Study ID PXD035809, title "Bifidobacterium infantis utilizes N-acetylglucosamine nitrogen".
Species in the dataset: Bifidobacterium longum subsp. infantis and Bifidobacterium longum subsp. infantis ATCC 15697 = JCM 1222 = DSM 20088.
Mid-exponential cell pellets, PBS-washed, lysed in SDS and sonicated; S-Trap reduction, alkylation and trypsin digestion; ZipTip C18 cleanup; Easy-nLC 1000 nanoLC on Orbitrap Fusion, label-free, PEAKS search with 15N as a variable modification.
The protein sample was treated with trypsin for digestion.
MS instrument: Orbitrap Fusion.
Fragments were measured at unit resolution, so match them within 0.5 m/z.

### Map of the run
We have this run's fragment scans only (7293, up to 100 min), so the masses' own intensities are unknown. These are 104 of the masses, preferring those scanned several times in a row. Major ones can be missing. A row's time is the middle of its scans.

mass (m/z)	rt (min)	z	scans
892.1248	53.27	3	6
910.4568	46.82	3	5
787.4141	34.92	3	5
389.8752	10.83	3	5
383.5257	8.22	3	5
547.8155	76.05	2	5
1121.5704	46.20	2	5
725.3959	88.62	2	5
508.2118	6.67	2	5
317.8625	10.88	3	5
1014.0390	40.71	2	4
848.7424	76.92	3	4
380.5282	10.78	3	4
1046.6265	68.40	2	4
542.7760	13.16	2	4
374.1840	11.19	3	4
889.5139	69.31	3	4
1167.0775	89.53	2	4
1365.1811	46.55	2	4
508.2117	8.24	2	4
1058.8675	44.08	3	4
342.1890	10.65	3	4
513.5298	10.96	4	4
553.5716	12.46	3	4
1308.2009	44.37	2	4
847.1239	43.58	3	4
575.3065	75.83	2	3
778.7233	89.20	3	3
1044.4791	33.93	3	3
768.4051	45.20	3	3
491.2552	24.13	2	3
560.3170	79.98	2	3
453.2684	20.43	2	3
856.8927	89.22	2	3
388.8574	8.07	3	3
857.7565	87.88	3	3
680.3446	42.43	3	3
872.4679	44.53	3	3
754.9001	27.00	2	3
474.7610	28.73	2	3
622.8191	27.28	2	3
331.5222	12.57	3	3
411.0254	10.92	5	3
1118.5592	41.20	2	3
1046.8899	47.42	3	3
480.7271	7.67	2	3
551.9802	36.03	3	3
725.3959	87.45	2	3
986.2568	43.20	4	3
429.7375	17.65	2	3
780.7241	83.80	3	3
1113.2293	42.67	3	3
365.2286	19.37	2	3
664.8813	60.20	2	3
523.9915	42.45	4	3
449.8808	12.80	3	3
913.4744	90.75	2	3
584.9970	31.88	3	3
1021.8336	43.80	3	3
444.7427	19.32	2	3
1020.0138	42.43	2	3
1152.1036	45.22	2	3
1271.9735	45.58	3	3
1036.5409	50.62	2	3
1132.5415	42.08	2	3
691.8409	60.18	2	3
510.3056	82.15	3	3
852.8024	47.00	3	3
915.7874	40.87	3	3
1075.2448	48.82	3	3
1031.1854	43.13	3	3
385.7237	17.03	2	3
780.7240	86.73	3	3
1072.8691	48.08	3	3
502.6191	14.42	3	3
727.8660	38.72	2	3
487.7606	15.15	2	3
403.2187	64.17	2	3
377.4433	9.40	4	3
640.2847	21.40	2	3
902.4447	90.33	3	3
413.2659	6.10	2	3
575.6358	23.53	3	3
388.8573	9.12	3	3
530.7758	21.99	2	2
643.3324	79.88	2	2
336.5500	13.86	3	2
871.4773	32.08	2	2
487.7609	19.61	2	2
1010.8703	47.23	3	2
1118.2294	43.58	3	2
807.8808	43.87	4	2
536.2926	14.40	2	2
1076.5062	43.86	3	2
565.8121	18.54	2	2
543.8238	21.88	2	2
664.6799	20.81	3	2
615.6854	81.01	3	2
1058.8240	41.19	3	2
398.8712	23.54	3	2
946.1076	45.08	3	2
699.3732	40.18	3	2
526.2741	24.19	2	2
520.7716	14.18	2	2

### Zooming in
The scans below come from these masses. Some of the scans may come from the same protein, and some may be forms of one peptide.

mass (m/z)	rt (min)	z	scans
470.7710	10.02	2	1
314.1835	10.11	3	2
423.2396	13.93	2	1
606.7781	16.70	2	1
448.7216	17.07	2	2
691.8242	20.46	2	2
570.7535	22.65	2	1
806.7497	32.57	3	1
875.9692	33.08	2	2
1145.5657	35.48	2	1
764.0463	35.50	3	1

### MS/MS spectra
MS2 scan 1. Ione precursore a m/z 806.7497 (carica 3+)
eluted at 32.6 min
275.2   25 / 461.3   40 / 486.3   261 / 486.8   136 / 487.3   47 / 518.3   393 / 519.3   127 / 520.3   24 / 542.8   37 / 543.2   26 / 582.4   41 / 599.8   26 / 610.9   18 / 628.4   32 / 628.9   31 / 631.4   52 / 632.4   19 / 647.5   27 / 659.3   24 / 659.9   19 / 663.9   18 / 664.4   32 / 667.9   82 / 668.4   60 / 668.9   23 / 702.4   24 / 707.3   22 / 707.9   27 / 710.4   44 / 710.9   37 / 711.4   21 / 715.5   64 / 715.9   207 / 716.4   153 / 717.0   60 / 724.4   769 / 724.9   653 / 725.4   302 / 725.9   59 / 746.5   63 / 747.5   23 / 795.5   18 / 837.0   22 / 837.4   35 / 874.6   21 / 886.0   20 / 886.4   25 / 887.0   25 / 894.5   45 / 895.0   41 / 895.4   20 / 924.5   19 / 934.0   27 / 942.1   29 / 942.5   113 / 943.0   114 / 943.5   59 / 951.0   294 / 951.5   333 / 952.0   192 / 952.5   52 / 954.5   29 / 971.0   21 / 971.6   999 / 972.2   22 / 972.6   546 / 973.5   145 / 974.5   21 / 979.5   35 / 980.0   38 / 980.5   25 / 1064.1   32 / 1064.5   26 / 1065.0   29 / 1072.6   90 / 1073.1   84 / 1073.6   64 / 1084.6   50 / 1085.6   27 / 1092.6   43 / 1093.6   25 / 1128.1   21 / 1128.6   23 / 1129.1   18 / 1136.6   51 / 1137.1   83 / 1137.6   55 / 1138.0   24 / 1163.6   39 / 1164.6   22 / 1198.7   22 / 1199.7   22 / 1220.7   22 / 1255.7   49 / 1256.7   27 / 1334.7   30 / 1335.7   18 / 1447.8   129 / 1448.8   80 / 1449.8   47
Best candidate: KGLANYGPSGFAGNLPQDIGWQK
Estimated confidence: 0.90
Interpreted peaks: y8 971.6; b15++ 724.4; y4 518.3; b19++ 951.0; y8++ 486.3; b15 1447.8; y4 isotope 519.3; b21++ 1072.6; b14++ 667.9; b15 isotope 1448.8; y6 746.5; y5 631.4; y9 1084.6; y11 1255.7; b18++ 894.5; b11 1092.6; b12++ 582.4; y3 461.3; b12 1163.6; b20++ 979.5; y11++ 628.4; b14 1334.7; y9 isotope 1085.6; b6 647.5; y11 isotope 1256.7; y2 275.2; b11 isotope 1093.6; y6 isotope 747.5; b12 isotope 1164.6; b17++ 837.0; b13 1220.7; y10 1198.7; y7 874.6; y5 isotope 632.4; b14 isotope 1335.7

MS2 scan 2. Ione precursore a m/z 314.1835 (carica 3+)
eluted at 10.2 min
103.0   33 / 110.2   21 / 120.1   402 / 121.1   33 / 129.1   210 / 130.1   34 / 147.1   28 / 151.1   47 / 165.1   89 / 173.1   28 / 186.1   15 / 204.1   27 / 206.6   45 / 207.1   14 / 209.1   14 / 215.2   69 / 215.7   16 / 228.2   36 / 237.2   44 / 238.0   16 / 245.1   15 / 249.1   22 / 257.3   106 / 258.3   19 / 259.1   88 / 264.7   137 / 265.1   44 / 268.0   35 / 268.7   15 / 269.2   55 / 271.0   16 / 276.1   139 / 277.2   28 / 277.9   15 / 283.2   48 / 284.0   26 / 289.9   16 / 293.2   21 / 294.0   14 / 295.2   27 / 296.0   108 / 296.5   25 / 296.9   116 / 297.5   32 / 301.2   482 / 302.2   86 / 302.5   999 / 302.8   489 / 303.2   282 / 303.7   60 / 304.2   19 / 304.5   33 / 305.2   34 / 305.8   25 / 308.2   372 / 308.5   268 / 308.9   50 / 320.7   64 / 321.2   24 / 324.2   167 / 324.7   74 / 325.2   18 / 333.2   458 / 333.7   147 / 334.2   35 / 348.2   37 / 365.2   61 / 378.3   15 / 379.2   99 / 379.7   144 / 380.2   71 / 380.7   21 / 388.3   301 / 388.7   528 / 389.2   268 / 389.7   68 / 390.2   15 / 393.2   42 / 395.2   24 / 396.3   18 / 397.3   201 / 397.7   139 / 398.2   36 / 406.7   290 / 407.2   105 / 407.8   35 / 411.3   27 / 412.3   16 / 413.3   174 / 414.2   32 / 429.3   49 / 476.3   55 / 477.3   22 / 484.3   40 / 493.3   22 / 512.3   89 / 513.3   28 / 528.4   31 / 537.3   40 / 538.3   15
Best candidate: FQHVKPGK
Estimated confidence: 0.99
Interpreted peaks: y3 301.2; y6++ 333.2; F immonium 120.1; prec-H2O+++ 308.2; y1-H2O 129.1; y7++ 397.3; b3 413.3; b2 276.1; y5++ 264.7; b4 512.3; b2-NH3 259.1; y4 429.3; b3 isotope 414.2; y5 528.4; b4 isotope 513.3; y1 147.1; y2 204.1; H immonium 110.2

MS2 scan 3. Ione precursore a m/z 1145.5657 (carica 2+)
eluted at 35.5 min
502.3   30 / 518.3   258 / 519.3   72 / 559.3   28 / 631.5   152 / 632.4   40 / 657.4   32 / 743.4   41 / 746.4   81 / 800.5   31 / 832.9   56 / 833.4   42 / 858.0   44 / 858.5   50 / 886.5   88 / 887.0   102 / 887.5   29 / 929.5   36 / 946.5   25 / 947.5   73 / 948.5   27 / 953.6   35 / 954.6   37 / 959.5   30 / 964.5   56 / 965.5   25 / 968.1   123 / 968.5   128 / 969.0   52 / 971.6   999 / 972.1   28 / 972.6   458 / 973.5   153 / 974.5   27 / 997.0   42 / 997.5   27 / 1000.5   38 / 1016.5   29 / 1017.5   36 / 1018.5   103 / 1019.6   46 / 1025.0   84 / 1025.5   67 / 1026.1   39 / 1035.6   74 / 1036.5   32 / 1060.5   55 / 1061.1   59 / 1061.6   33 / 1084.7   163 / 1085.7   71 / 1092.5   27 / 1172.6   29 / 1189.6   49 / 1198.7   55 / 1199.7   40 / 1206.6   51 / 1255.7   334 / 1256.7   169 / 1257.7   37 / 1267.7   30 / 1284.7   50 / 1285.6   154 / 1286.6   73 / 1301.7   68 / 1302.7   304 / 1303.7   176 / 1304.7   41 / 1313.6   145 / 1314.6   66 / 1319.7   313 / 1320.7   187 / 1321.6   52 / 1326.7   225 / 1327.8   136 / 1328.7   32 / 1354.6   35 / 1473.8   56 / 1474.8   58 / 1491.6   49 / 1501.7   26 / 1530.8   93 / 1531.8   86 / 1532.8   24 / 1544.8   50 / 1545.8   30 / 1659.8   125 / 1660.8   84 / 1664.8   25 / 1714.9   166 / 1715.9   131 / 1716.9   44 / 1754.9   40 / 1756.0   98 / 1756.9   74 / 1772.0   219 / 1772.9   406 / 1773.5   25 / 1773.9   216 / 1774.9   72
Relative to scan 1, the neutral mass is about 128.11 Da lighter. Shared peaks include that scan's y4, y5, y6, y8, y9, y10 and y11. Moved by the same mass: scan 1's b6 to 519.3 (b5 here), b11 to 964.5 (b10 here), b12 to 1035.6 (b11 here), b13 to 1092.5 (b12 here), b14 to 1206.6 (b13 here).
Best candidate: GLANYGPSGFAGNLPQDIGWQK
Estimated confidence: 0.99
Interpreted peaks: y8 971.6; b18 1772.9; y11 1255.7; b14 1319.7; b14-NH3 1302.7; y4 518.3; y12 1326.7; y17 1772.0; b14 isotope 1320.7; b14-NH3 isotope 1303.7; y11 isotope 1256.7; y16 1714.9; y9 1084.7; y5 631.5; y12 isotope 1327.8; y16 isotope 1715.9; b17 1659.8; y18++ 968.1; b11-NH3 1018.5; b18-NH3 1756.0; y14 1530.8; y17++ 886.5; y14 isotope 1531.8; b17 isotope 1660.8; y19++ 1025.0; y6 746.4; b11 1035.6; b18-NH3 isotope 1756.9; b10-NH3 947.5; b5 519.3; y9 isotope 1085.7; b14-H2O 1301.7; y13 isotope 1474.8; y13 1473.8; b10 964.5; y10 1198.7; y20++ 1060.5; b13 1206.6; b16 1544.8; b13-NH3 1189.6; b11-NH3 isotope 1019.6; y16++ 858.0; b8-NH3 743.4; y10 isotope 1199.7; y5 isotope 632.4; y8-NH3 954.6; b11-H2O 1017.5; y8-H2O 953.6; b11 isotope 1036.5; b9-NH3 800.5; b5-NH3 502.3; b16 isotope 1545.8; b6-NH3 559.3; b12 1092.5; b10-NH3 isotope 948.5; b10 isotope 965.5; b10-H2O 946.5

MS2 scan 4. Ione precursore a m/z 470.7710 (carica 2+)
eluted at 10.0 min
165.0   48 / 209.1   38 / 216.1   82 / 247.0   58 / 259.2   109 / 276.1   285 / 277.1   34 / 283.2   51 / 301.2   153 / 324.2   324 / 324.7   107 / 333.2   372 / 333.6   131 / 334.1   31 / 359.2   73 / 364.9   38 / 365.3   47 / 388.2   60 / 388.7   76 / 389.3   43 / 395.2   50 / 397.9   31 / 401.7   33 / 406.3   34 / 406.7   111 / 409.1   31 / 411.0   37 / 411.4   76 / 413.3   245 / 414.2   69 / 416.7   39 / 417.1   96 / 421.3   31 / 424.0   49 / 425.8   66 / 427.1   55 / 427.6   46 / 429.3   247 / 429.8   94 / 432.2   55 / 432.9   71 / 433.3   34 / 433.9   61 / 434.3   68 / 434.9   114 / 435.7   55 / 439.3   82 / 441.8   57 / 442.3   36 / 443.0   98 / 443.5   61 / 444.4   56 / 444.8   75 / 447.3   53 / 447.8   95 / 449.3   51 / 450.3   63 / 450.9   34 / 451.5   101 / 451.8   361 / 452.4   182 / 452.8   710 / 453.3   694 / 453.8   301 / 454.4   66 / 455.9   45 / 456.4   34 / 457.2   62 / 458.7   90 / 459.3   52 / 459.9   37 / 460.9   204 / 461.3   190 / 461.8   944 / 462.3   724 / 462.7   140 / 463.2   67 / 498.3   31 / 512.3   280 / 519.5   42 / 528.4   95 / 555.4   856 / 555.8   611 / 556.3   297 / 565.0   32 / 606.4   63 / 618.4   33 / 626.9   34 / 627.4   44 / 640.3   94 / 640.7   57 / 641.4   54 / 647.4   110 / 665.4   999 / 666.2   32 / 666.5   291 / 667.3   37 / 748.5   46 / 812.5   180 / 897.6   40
Same neutral mass as scan 2, at another charge and at about the same time. Recurring here: that scan's b2, b3, b4, y3, y4, y5 and y6++.
Best candidate: FQHVKPGK
Estimated confidence: 0.99
Interpreted peaks: y6 665.4; prec-H2O++ 461.8; y6++ 333.2; b2 276.1; b4 512.3; y4 429.3; b3 413.3; y3 301.2; y6-H2O 647.4; b2-NH3 259.2; y5 528.4; b5 640.3; b3 isotope 414.2; b3-H2O 395.2

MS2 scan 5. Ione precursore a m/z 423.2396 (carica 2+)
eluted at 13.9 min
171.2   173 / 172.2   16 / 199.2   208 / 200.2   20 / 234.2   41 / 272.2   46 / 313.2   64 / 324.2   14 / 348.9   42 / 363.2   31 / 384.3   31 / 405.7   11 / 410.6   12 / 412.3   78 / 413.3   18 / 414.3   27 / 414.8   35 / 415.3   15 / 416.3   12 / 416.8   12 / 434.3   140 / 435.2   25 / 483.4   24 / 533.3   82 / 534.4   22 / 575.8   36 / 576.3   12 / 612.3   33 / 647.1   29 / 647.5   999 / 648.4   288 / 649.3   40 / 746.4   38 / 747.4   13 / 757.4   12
Best candidate: VVNVAESK
Estimated confidence: 0.99
Interpreted peaks: y6 647.5; y6 isotope 648.4; b2 199.2; a2 171.2; y4 434.3; y5 533.3; b4 412.3; b3 313.2; y2 234.2; y7 746.4; b6 612.3; y3 363.2; a4 384.3; prec-H2O++ 414.3; y4 isotope 435.2; b5 483.4; y5 isotope 534.4; b4 isotope 413.3; y7 isotope 747.4

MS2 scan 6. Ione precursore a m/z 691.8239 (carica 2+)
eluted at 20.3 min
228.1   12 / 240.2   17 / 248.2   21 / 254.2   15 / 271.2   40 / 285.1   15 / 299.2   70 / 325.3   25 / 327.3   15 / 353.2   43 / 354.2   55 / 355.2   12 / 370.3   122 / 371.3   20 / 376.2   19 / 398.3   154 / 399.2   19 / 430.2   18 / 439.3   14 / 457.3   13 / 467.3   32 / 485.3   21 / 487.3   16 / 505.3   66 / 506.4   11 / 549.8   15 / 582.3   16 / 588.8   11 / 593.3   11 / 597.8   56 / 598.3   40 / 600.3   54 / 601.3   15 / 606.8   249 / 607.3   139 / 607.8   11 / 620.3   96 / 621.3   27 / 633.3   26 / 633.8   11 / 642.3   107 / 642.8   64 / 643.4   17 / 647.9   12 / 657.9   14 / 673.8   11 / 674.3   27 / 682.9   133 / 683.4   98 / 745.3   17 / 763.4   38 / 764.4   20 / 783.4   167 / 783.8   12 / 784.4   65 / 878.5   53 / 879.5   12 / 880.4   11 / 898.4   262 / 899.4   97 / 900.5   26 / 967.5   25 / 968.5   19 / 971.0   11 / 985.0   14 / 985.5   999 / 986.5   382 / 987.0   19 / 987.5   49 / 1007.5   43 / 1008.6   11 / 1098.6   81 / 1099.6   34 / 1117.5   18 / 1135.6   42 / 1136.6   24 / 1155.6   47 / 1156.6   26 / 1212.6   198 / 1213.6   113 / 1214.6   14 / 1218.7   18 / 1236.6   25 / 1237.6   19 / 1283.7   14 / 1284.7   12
Best candidate: VAGGLSDYDEQTK
Estimated confidence: 0.99
Interpreted peaks: y8 985.5; y8 isotope 986.5; y7 898.4; y11++ 606.8; y11 1212.6; y6 783.4; b5 398.3; prec-H2O++ 682.9; a5 370.3; y11 isotope 1213.6; y12++ 642.3; y7 isotope 899.4; y5 620.3; y9 1098.6; y4 505.3; y11-H2O++ 597.8; b7 600.3; b9 878.5; y10 1155.6; b10 1007.5; b11 1135.6; b8 763.4; y9 isotope 1099.6; b6-H2O 467.3; y5 isotope 621.3; y12-H2O++ 633.3; y10 isotope 1156.6; y8-H2O 967.5; b12 1236.6; b11 isotope 1136.6; y2 248.2; b6 485.3; b8 isotope 764.4; b5 isotope 399.2; b12 isotope 1237.6; b7 isotope 601.3; b9 isotope 879.5; b10 isotope 1008.6; y4 isotope 506.4

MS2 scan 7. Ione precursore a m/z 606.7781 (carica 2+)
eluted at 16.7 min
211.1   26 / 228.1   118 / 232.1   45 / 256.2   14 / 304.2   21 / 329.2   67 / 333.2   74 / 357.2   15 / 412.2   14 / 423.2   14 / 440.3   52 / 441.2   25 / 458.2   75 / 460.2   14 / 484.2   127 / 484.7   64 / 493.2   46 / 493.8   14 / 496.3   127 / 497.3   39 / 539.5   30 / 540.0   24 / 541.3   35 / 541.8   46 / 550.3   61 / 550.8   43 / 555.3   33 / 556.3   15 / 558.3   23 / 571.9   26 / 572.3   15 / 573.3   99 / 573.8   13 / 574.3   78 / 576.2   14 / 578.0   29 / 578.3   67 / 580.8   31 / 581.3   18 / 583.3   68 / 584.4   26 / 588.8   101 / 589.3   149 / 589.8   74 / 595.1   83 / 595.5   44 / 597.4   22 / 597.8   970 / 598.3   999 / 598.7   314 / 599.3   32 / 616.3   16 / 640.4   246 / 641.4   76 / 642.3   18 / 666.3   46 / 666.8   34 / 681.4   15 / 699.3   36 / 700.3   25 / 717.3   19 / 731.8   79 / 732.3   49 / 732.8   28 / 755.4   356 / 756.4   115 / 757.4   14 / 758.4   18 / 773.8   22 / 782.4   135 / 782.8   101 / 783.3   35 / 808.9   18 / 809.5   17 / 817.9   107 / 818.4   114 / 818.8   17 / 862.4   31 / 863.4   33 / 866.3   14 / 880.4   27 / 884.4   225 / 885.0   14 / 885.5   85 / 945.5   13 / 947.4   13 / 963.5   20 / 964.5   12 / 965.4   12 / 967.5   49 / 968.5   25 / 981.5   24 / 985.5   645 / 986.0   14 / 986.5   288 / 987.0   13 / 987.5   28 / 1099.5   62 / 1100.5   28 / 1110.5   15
Best candidate: INTEDGSYTGR
Estimated confidence: 0.99
Interpreted peaks: prec-H2O++ 597.8; y9 985.5; y7 755.4; y6 640.4; y8 884.4; y4 496.3; y9-H2O++ 484.2; b2 228.1; y7 isotope 756.4; b5 573.3; y6 isotope 641.4; b4 458.2; y3 333.2; y5 583.3; b3 329.2; y10 1099.5; y10++ 550.3; b4-H2O 440.3; y9-H2O 967.5; y9++ 493.2; y2 232.1; y4 isotope 497.3; b7-H2O 699.3; b8-NH3 863.4; b5-H2O 555.3; b8-H2O 862.4; y10 isotope 1100.5; b8 880.4; b2-NH3 211.1; y5 isotope 584.4; b9 981.5; b9-H2O 963.5

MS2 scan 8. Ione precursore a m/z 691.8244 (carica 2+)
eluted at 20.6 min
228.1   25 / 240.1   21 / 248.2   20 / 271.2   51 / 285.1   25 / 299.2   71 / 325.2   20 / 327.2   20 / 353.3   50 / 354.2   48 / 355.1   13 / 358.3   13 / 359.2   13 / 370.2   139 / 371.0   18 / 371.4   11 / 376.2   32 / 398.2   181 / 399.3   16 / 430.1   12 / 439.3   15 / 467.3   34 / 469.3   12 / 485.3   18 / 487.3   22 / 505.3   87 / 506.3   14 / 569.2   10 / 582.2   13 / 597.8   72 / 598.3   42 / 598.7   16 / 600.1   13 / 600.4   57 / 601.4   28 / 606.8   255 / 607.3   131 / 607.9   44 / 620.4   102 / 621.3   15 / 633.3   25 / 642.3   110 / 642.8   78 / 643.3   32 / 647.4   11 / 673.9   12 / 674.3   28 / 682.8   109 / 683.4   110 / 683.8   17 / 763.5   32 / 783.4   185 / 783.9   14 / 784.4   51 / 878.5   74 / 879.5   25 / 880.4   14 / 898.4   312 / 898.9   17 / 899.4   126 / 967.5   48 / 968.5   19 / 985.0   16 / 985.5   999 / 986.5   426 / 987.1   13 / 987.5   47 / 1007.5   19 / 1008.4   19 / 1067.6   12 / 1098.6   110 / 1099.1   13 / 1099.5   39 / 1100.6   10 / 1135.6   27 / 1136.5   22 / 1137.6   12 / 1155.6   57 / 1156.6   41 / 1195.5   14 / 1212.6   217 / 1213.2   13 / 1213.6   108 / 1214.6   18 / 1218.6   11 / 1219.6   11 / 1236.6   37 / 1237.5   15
Same precursor as scan 6 and at about the same time. Recurring here: scan 6's y6, y7, y8, y9, y10, y11, y11++ and y12++.
Best candidate: VAGGLSDYDEQTK
Estimated confidence: 0.99
Interpreted peaks: y8 985.5; y8 isotope 986.5; y7 898.4; y11++ 606.8; y11 1212.6; y6 783.4; b5 398.2; a5 370.2; y12++ 642.3; y9 1098.6; prec-H2O++ 682.8; y5 620.4; y4 505.3; b9 878.5; y10 1155.6; b7 600.4; y8-H2O 967.5; y10 isotope 1156.6; b12 1236.6; b6-H2O 467.3; y3 376.2; b8 763.5; b7 isotope 601.4; b11 1135.6; b9 isotope 879.5; b3 228.1; b4 285.1; b11 isotope 1136.5; y4-H2O 487.3; b5 isotope 399.3; b12 isotope 1237.5; y5 isotope 621.3; y4 isotope 506.3

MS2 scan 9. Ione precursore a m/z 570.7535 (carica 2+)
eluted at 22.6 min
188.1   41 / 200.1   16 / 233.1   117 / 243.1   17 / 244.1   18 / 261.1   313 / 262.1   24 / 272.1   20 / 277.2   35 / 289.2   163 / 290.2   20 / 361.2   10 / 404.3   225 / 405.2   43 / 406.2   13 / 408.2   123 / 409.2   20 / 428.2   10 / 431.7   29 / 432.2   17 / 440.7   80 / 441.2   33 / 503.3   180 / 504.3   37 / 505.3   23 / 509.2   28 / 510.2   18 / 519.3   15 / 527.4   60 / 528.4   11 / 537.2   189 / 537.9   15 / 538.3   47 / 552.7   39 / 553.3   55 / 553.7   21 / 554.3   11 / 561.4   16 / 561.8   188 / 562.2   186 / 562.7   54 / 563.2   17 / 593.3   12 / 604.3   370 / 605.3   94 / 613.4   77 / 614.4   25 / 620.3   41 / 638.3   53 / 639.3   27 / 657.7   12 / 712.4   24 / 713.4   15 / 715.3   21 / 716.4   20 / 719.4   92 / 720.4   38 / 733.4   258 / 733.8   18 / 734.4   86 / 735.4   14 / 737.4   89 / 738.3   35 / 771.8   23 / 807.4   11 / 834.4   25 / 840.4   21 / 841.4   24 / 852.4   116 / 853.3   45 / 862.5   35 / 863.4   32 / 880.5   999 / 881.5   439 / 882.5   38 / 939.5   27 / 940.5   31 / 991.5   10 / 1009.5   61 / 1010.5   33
Best candidate: MEFETVDNR
Estimated confidence: 0.99
Interpreted peaks: y7 880.5; y7 isotope 881.5; y5 604.3; b2 261.1; y6 733.4; y3 404.3; b4 537.2; prec-H2O++ 561.8; y4 503.3; y2 289.2; b3 408.2; a2 233.1; b7 852.4; y5 isotope 605.3; b6-H2O 719.4; b6 737.4; y7++ 440.7; y8 1009.5; b5 638.3; b7 isotope 853.3; y3 isotope 405.2; b5-H2O 620.3; b6-H2O isotope 720.4; y4 isotope 504.3; b6 isotope 738.3; y7-H2O 862.5; y8 isotope 1010.5; a4 509.2; b5 isotope 639.3; b7-H2O 834.4; y6-H2O 715.3; b3 isotope 409.2

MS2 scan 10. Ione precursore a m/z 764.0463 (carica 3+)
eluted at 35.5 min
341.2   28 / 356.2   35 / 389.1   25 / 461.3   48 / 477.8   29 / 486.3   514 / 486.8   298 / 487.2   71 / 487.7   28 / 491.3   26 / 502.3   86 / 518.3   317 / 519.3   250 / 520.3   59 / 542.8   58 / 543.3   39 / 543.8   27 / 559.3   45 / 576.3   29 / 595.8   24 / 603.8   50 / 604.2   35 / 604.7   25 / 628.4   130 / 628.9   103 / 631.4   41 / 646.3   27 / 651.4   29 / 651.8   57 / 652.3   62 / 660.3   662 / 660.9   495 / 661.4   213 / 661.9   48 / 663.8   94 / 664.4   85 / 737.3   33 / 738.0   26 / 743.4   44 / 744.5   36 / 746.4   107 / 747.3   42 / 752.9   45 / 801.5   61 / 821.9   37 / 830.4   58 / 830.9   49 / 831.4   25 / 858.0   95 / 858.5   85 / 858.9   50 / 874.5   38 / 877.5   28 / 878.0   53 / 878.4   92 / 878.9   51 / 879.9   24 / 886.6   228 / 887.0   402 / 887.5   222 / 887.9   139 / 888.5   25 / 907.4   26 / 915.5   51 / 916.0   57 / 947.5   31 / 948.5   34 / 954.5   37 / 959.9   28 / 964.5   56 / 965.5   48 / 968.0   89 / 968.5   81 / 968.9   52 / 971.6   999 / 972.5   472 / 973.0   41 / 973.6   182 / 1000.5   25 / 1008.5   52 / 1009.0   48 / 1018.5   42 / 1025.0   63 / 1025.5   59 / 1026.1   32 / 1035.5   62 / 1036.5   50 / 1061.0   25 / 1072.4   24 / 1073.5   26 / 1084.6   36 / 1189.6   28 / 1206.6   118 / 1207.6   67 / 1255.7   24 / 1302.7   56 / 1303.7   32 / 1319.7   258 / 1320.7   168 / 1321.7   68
The same neutral mass as scan 3, at another charge and at about the same time. Recurring here: scan 3's y5, y6, y8, y9, y11, y16++, y17++ and y18++.
Best candidate: GLANYGPSGFAGNLPQDIGWQK
Estimated confidence: 0.99
Interpreted peaks: y8 971.6; b14++ 660.3; y8++ 486.3; y8 isotope 972.5; y4 518.3; b14 1319.7; y17++ 886.6; b14 isotope 1320.7; y11++ 628.4; b13 1206.6; y6 746.4; y16++ 858.0; y12++ 663.8; y18++ 968.0; b5-NH3 502.3; b13 isotope 1207.6; b11 1035.5; b10 964.5; b11 isotope 1036.5; y3 461.3; b8-NH3 743.4; y6 isotope 747.3; y5 631.4; y7 874.5; y9 1084.6; b4 356.2; b10-NH3 947.5; b6 576.3; y11 1255.7

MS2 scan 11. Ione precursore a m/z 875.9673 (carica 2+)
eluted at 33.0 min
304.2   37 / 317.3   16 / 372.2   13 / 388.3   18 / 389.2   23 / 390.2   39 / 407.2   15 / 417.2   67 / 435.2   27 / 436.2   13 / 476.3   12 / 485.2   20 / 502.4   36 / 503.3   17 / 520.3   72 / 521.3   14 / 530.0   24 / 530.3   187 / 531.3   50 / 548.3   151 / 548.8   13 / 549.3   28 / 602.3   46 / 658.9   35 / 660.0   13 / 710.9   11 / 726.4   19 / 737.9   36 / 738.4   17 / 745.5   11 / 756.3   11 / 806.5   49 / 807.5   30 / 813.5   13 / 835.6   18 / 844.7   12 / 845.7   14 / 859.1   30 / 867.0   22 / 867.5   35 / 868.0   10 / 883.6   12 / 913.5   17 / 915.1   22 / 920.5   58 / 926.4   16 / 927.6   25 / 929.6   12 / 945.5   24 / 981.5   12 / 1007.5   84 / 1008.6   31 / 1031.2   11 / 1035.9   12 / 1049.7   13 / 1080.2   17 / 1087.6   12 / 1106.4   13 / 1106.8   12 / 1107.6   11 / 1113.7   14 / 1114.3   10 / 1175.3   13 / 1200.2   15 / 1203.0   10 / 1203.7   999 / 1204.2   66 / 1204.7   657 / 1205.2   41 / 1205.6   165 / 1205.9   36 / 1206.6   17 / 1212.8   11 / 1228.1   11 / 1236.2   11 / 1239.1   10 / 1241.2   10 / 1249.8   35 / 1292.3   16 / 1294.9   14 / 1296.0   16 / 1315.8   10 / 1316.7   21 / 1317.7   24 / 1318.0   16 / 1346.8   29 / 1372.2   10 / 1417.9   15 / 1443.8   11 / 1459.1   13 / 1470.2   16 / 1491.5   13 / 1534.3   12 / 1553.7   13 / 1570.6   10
Best candidate: LYGTIPVSNPASYLGAK
Estimated confidence: 0.90
Interpreted peaks: y12 1203.7; b5-H2O 530.3; b5 548.3; y10 1007.5; a5 520.3; b4-H2O 417.2; y9 920.5; y8 806.5; y12++ 602.3; y15++ 737.9; y13++ 658.9; y10 isotope 1008.6; y8 isotope 807.5; b13-NH3 1346.8; b4 435.2; b9-H2O 927.6; b9 945.5; prec-H2O++ 867.0; y13 1316.7

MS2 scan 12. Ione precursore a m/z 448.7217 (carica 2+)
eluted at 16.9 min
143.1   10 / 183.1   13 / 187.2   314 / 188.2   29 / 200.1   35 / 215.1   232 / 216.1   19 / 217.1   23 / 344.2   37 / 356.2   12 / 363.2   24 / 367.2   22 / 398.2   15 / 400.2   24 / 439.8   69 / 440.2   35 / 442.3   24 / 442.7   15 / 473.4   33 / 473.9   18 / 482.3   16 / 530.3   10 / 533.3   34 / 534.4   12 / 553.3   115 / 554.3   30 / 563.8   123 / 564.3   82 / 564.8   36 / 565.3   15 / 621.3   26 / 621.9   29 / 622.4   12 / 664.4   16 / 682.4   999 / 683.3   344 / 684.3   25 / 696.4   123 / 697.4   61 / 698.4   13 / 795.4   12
Best candidate: TLEADGYK
Estimated confidence: 0.99
Interpreted peaks: y6 682.4; y6 isotope 683.3; a2 187.2; b2 215.1; y5 553.3; prec-H2O++ 439.8; b3 344.2; y5 isotope 554.3; y3 367.2

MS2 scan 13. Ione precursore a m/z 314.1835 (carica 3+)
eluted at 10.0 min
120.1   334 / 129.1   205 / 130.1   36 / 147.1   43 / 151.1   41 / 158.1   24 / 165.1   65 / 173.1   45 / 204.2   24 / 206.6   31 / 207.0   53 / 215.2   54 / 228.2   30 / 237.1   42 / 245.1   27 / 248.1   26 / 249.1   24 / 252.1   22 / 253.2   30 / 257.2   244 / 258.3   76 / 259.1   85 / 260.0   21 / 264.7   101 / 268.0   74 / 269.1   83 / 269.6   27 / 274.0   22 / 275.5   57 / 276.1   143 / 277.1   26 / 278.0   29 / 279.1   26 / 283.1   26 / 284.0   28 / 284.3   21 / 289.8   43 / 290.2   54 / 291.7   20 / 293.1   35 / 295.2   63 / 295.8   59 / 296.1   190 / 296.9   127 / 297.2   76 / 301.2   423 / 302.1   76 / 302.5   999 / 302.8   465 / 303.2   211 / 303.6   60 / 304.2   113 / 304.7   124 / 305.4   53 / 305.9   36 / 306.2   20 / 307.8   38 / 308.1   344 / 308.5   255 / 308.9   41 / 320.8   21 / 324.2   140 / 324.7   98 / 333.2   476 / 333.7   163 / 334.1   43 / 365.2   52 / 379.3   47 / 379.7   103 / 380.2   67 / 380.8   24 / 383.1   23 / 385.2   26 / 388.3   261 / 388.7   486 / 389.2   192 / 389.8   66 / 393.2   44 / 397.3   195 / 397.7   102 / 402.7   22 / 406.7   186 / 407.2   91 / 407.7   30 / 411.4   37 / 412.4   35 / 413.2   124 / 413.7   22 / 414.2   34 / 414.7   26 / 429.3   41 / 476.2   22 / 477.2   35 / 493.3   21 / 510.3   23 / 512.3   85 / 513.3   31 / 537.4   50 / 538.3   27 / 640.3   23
The same precursor as scan 2 and at about the same time. Recurring here: scan 2's b3, b4, y1, y3, y4, y5++, y6++ and y7++.
Best candidate: FQHVKPGK
Estimated confidence: 0.99
Interpreted peaks: y6++ 333.2; y3 301.2; prec-H2O+++ 308.1; F immonium 120.1; y1-H2O 129.1; y7++ 397.3; b2 276.1; b3 413.2; y5++ 264.7; b2-NH3 259.1; b4 512.3; y1 147.1; y4 429.3; b4 isotope 513.3; b5 640.3

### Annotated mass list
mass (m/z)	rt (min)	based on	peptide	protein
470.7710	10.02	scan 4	FQHVKPGK	efp
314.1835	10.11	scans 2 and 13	FQHVKPGK	efp
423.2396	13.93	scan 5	VVNVAESK	Extracellular solute-binding protein, family 5 (B7GP78)
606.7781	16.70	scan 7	INTEDGSYTGR	efp
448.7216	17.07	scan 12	TLEADGYK	Extracellular solute-binding protein, family 5 (B7GP78)
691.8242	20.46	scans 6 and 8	VAGGLSDYDEQTK	Extracellular solute-binding protein, family 5 (B7GP78)
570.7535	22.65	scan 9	MEFETVDNR	efp
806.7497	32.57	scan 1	KGLANYGPSGFAGNLPQDIGWQK	Extracellular solute-binding protein, family 5 (B7GP78)
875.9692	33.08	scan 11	LYGTIPVSNPASYLGAK	Extracellular solute-binding protein, family 5 (B7GP78)
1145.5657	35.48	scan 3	GLANYGPSGFAGNLPQDIGWQK	Extracellular solute-binding protein, family 5 (B7GP78)
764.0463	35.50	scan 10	GLANYGPSGFAGNLPQDIGWQK	Extracellular solute-binding protein, family 5 (B7GP78)

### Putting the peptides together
- Scans 1, 3, 5, 6, 8, 10, 11 and 12: 6 peptides of Extracellular solute-binding protein, family 5 (Blon_2419, B7GP78). These scans cover residues 398-405, 452-459, 514-526 and 538-577 of its 577 residues.
- Scans 2, 4, 7, 9 and 13: 3 peptides of Elongation factor P (efp, B7GPV9). These scans cover residues 26-33, 61-69 and 175-185 of its 188 residues.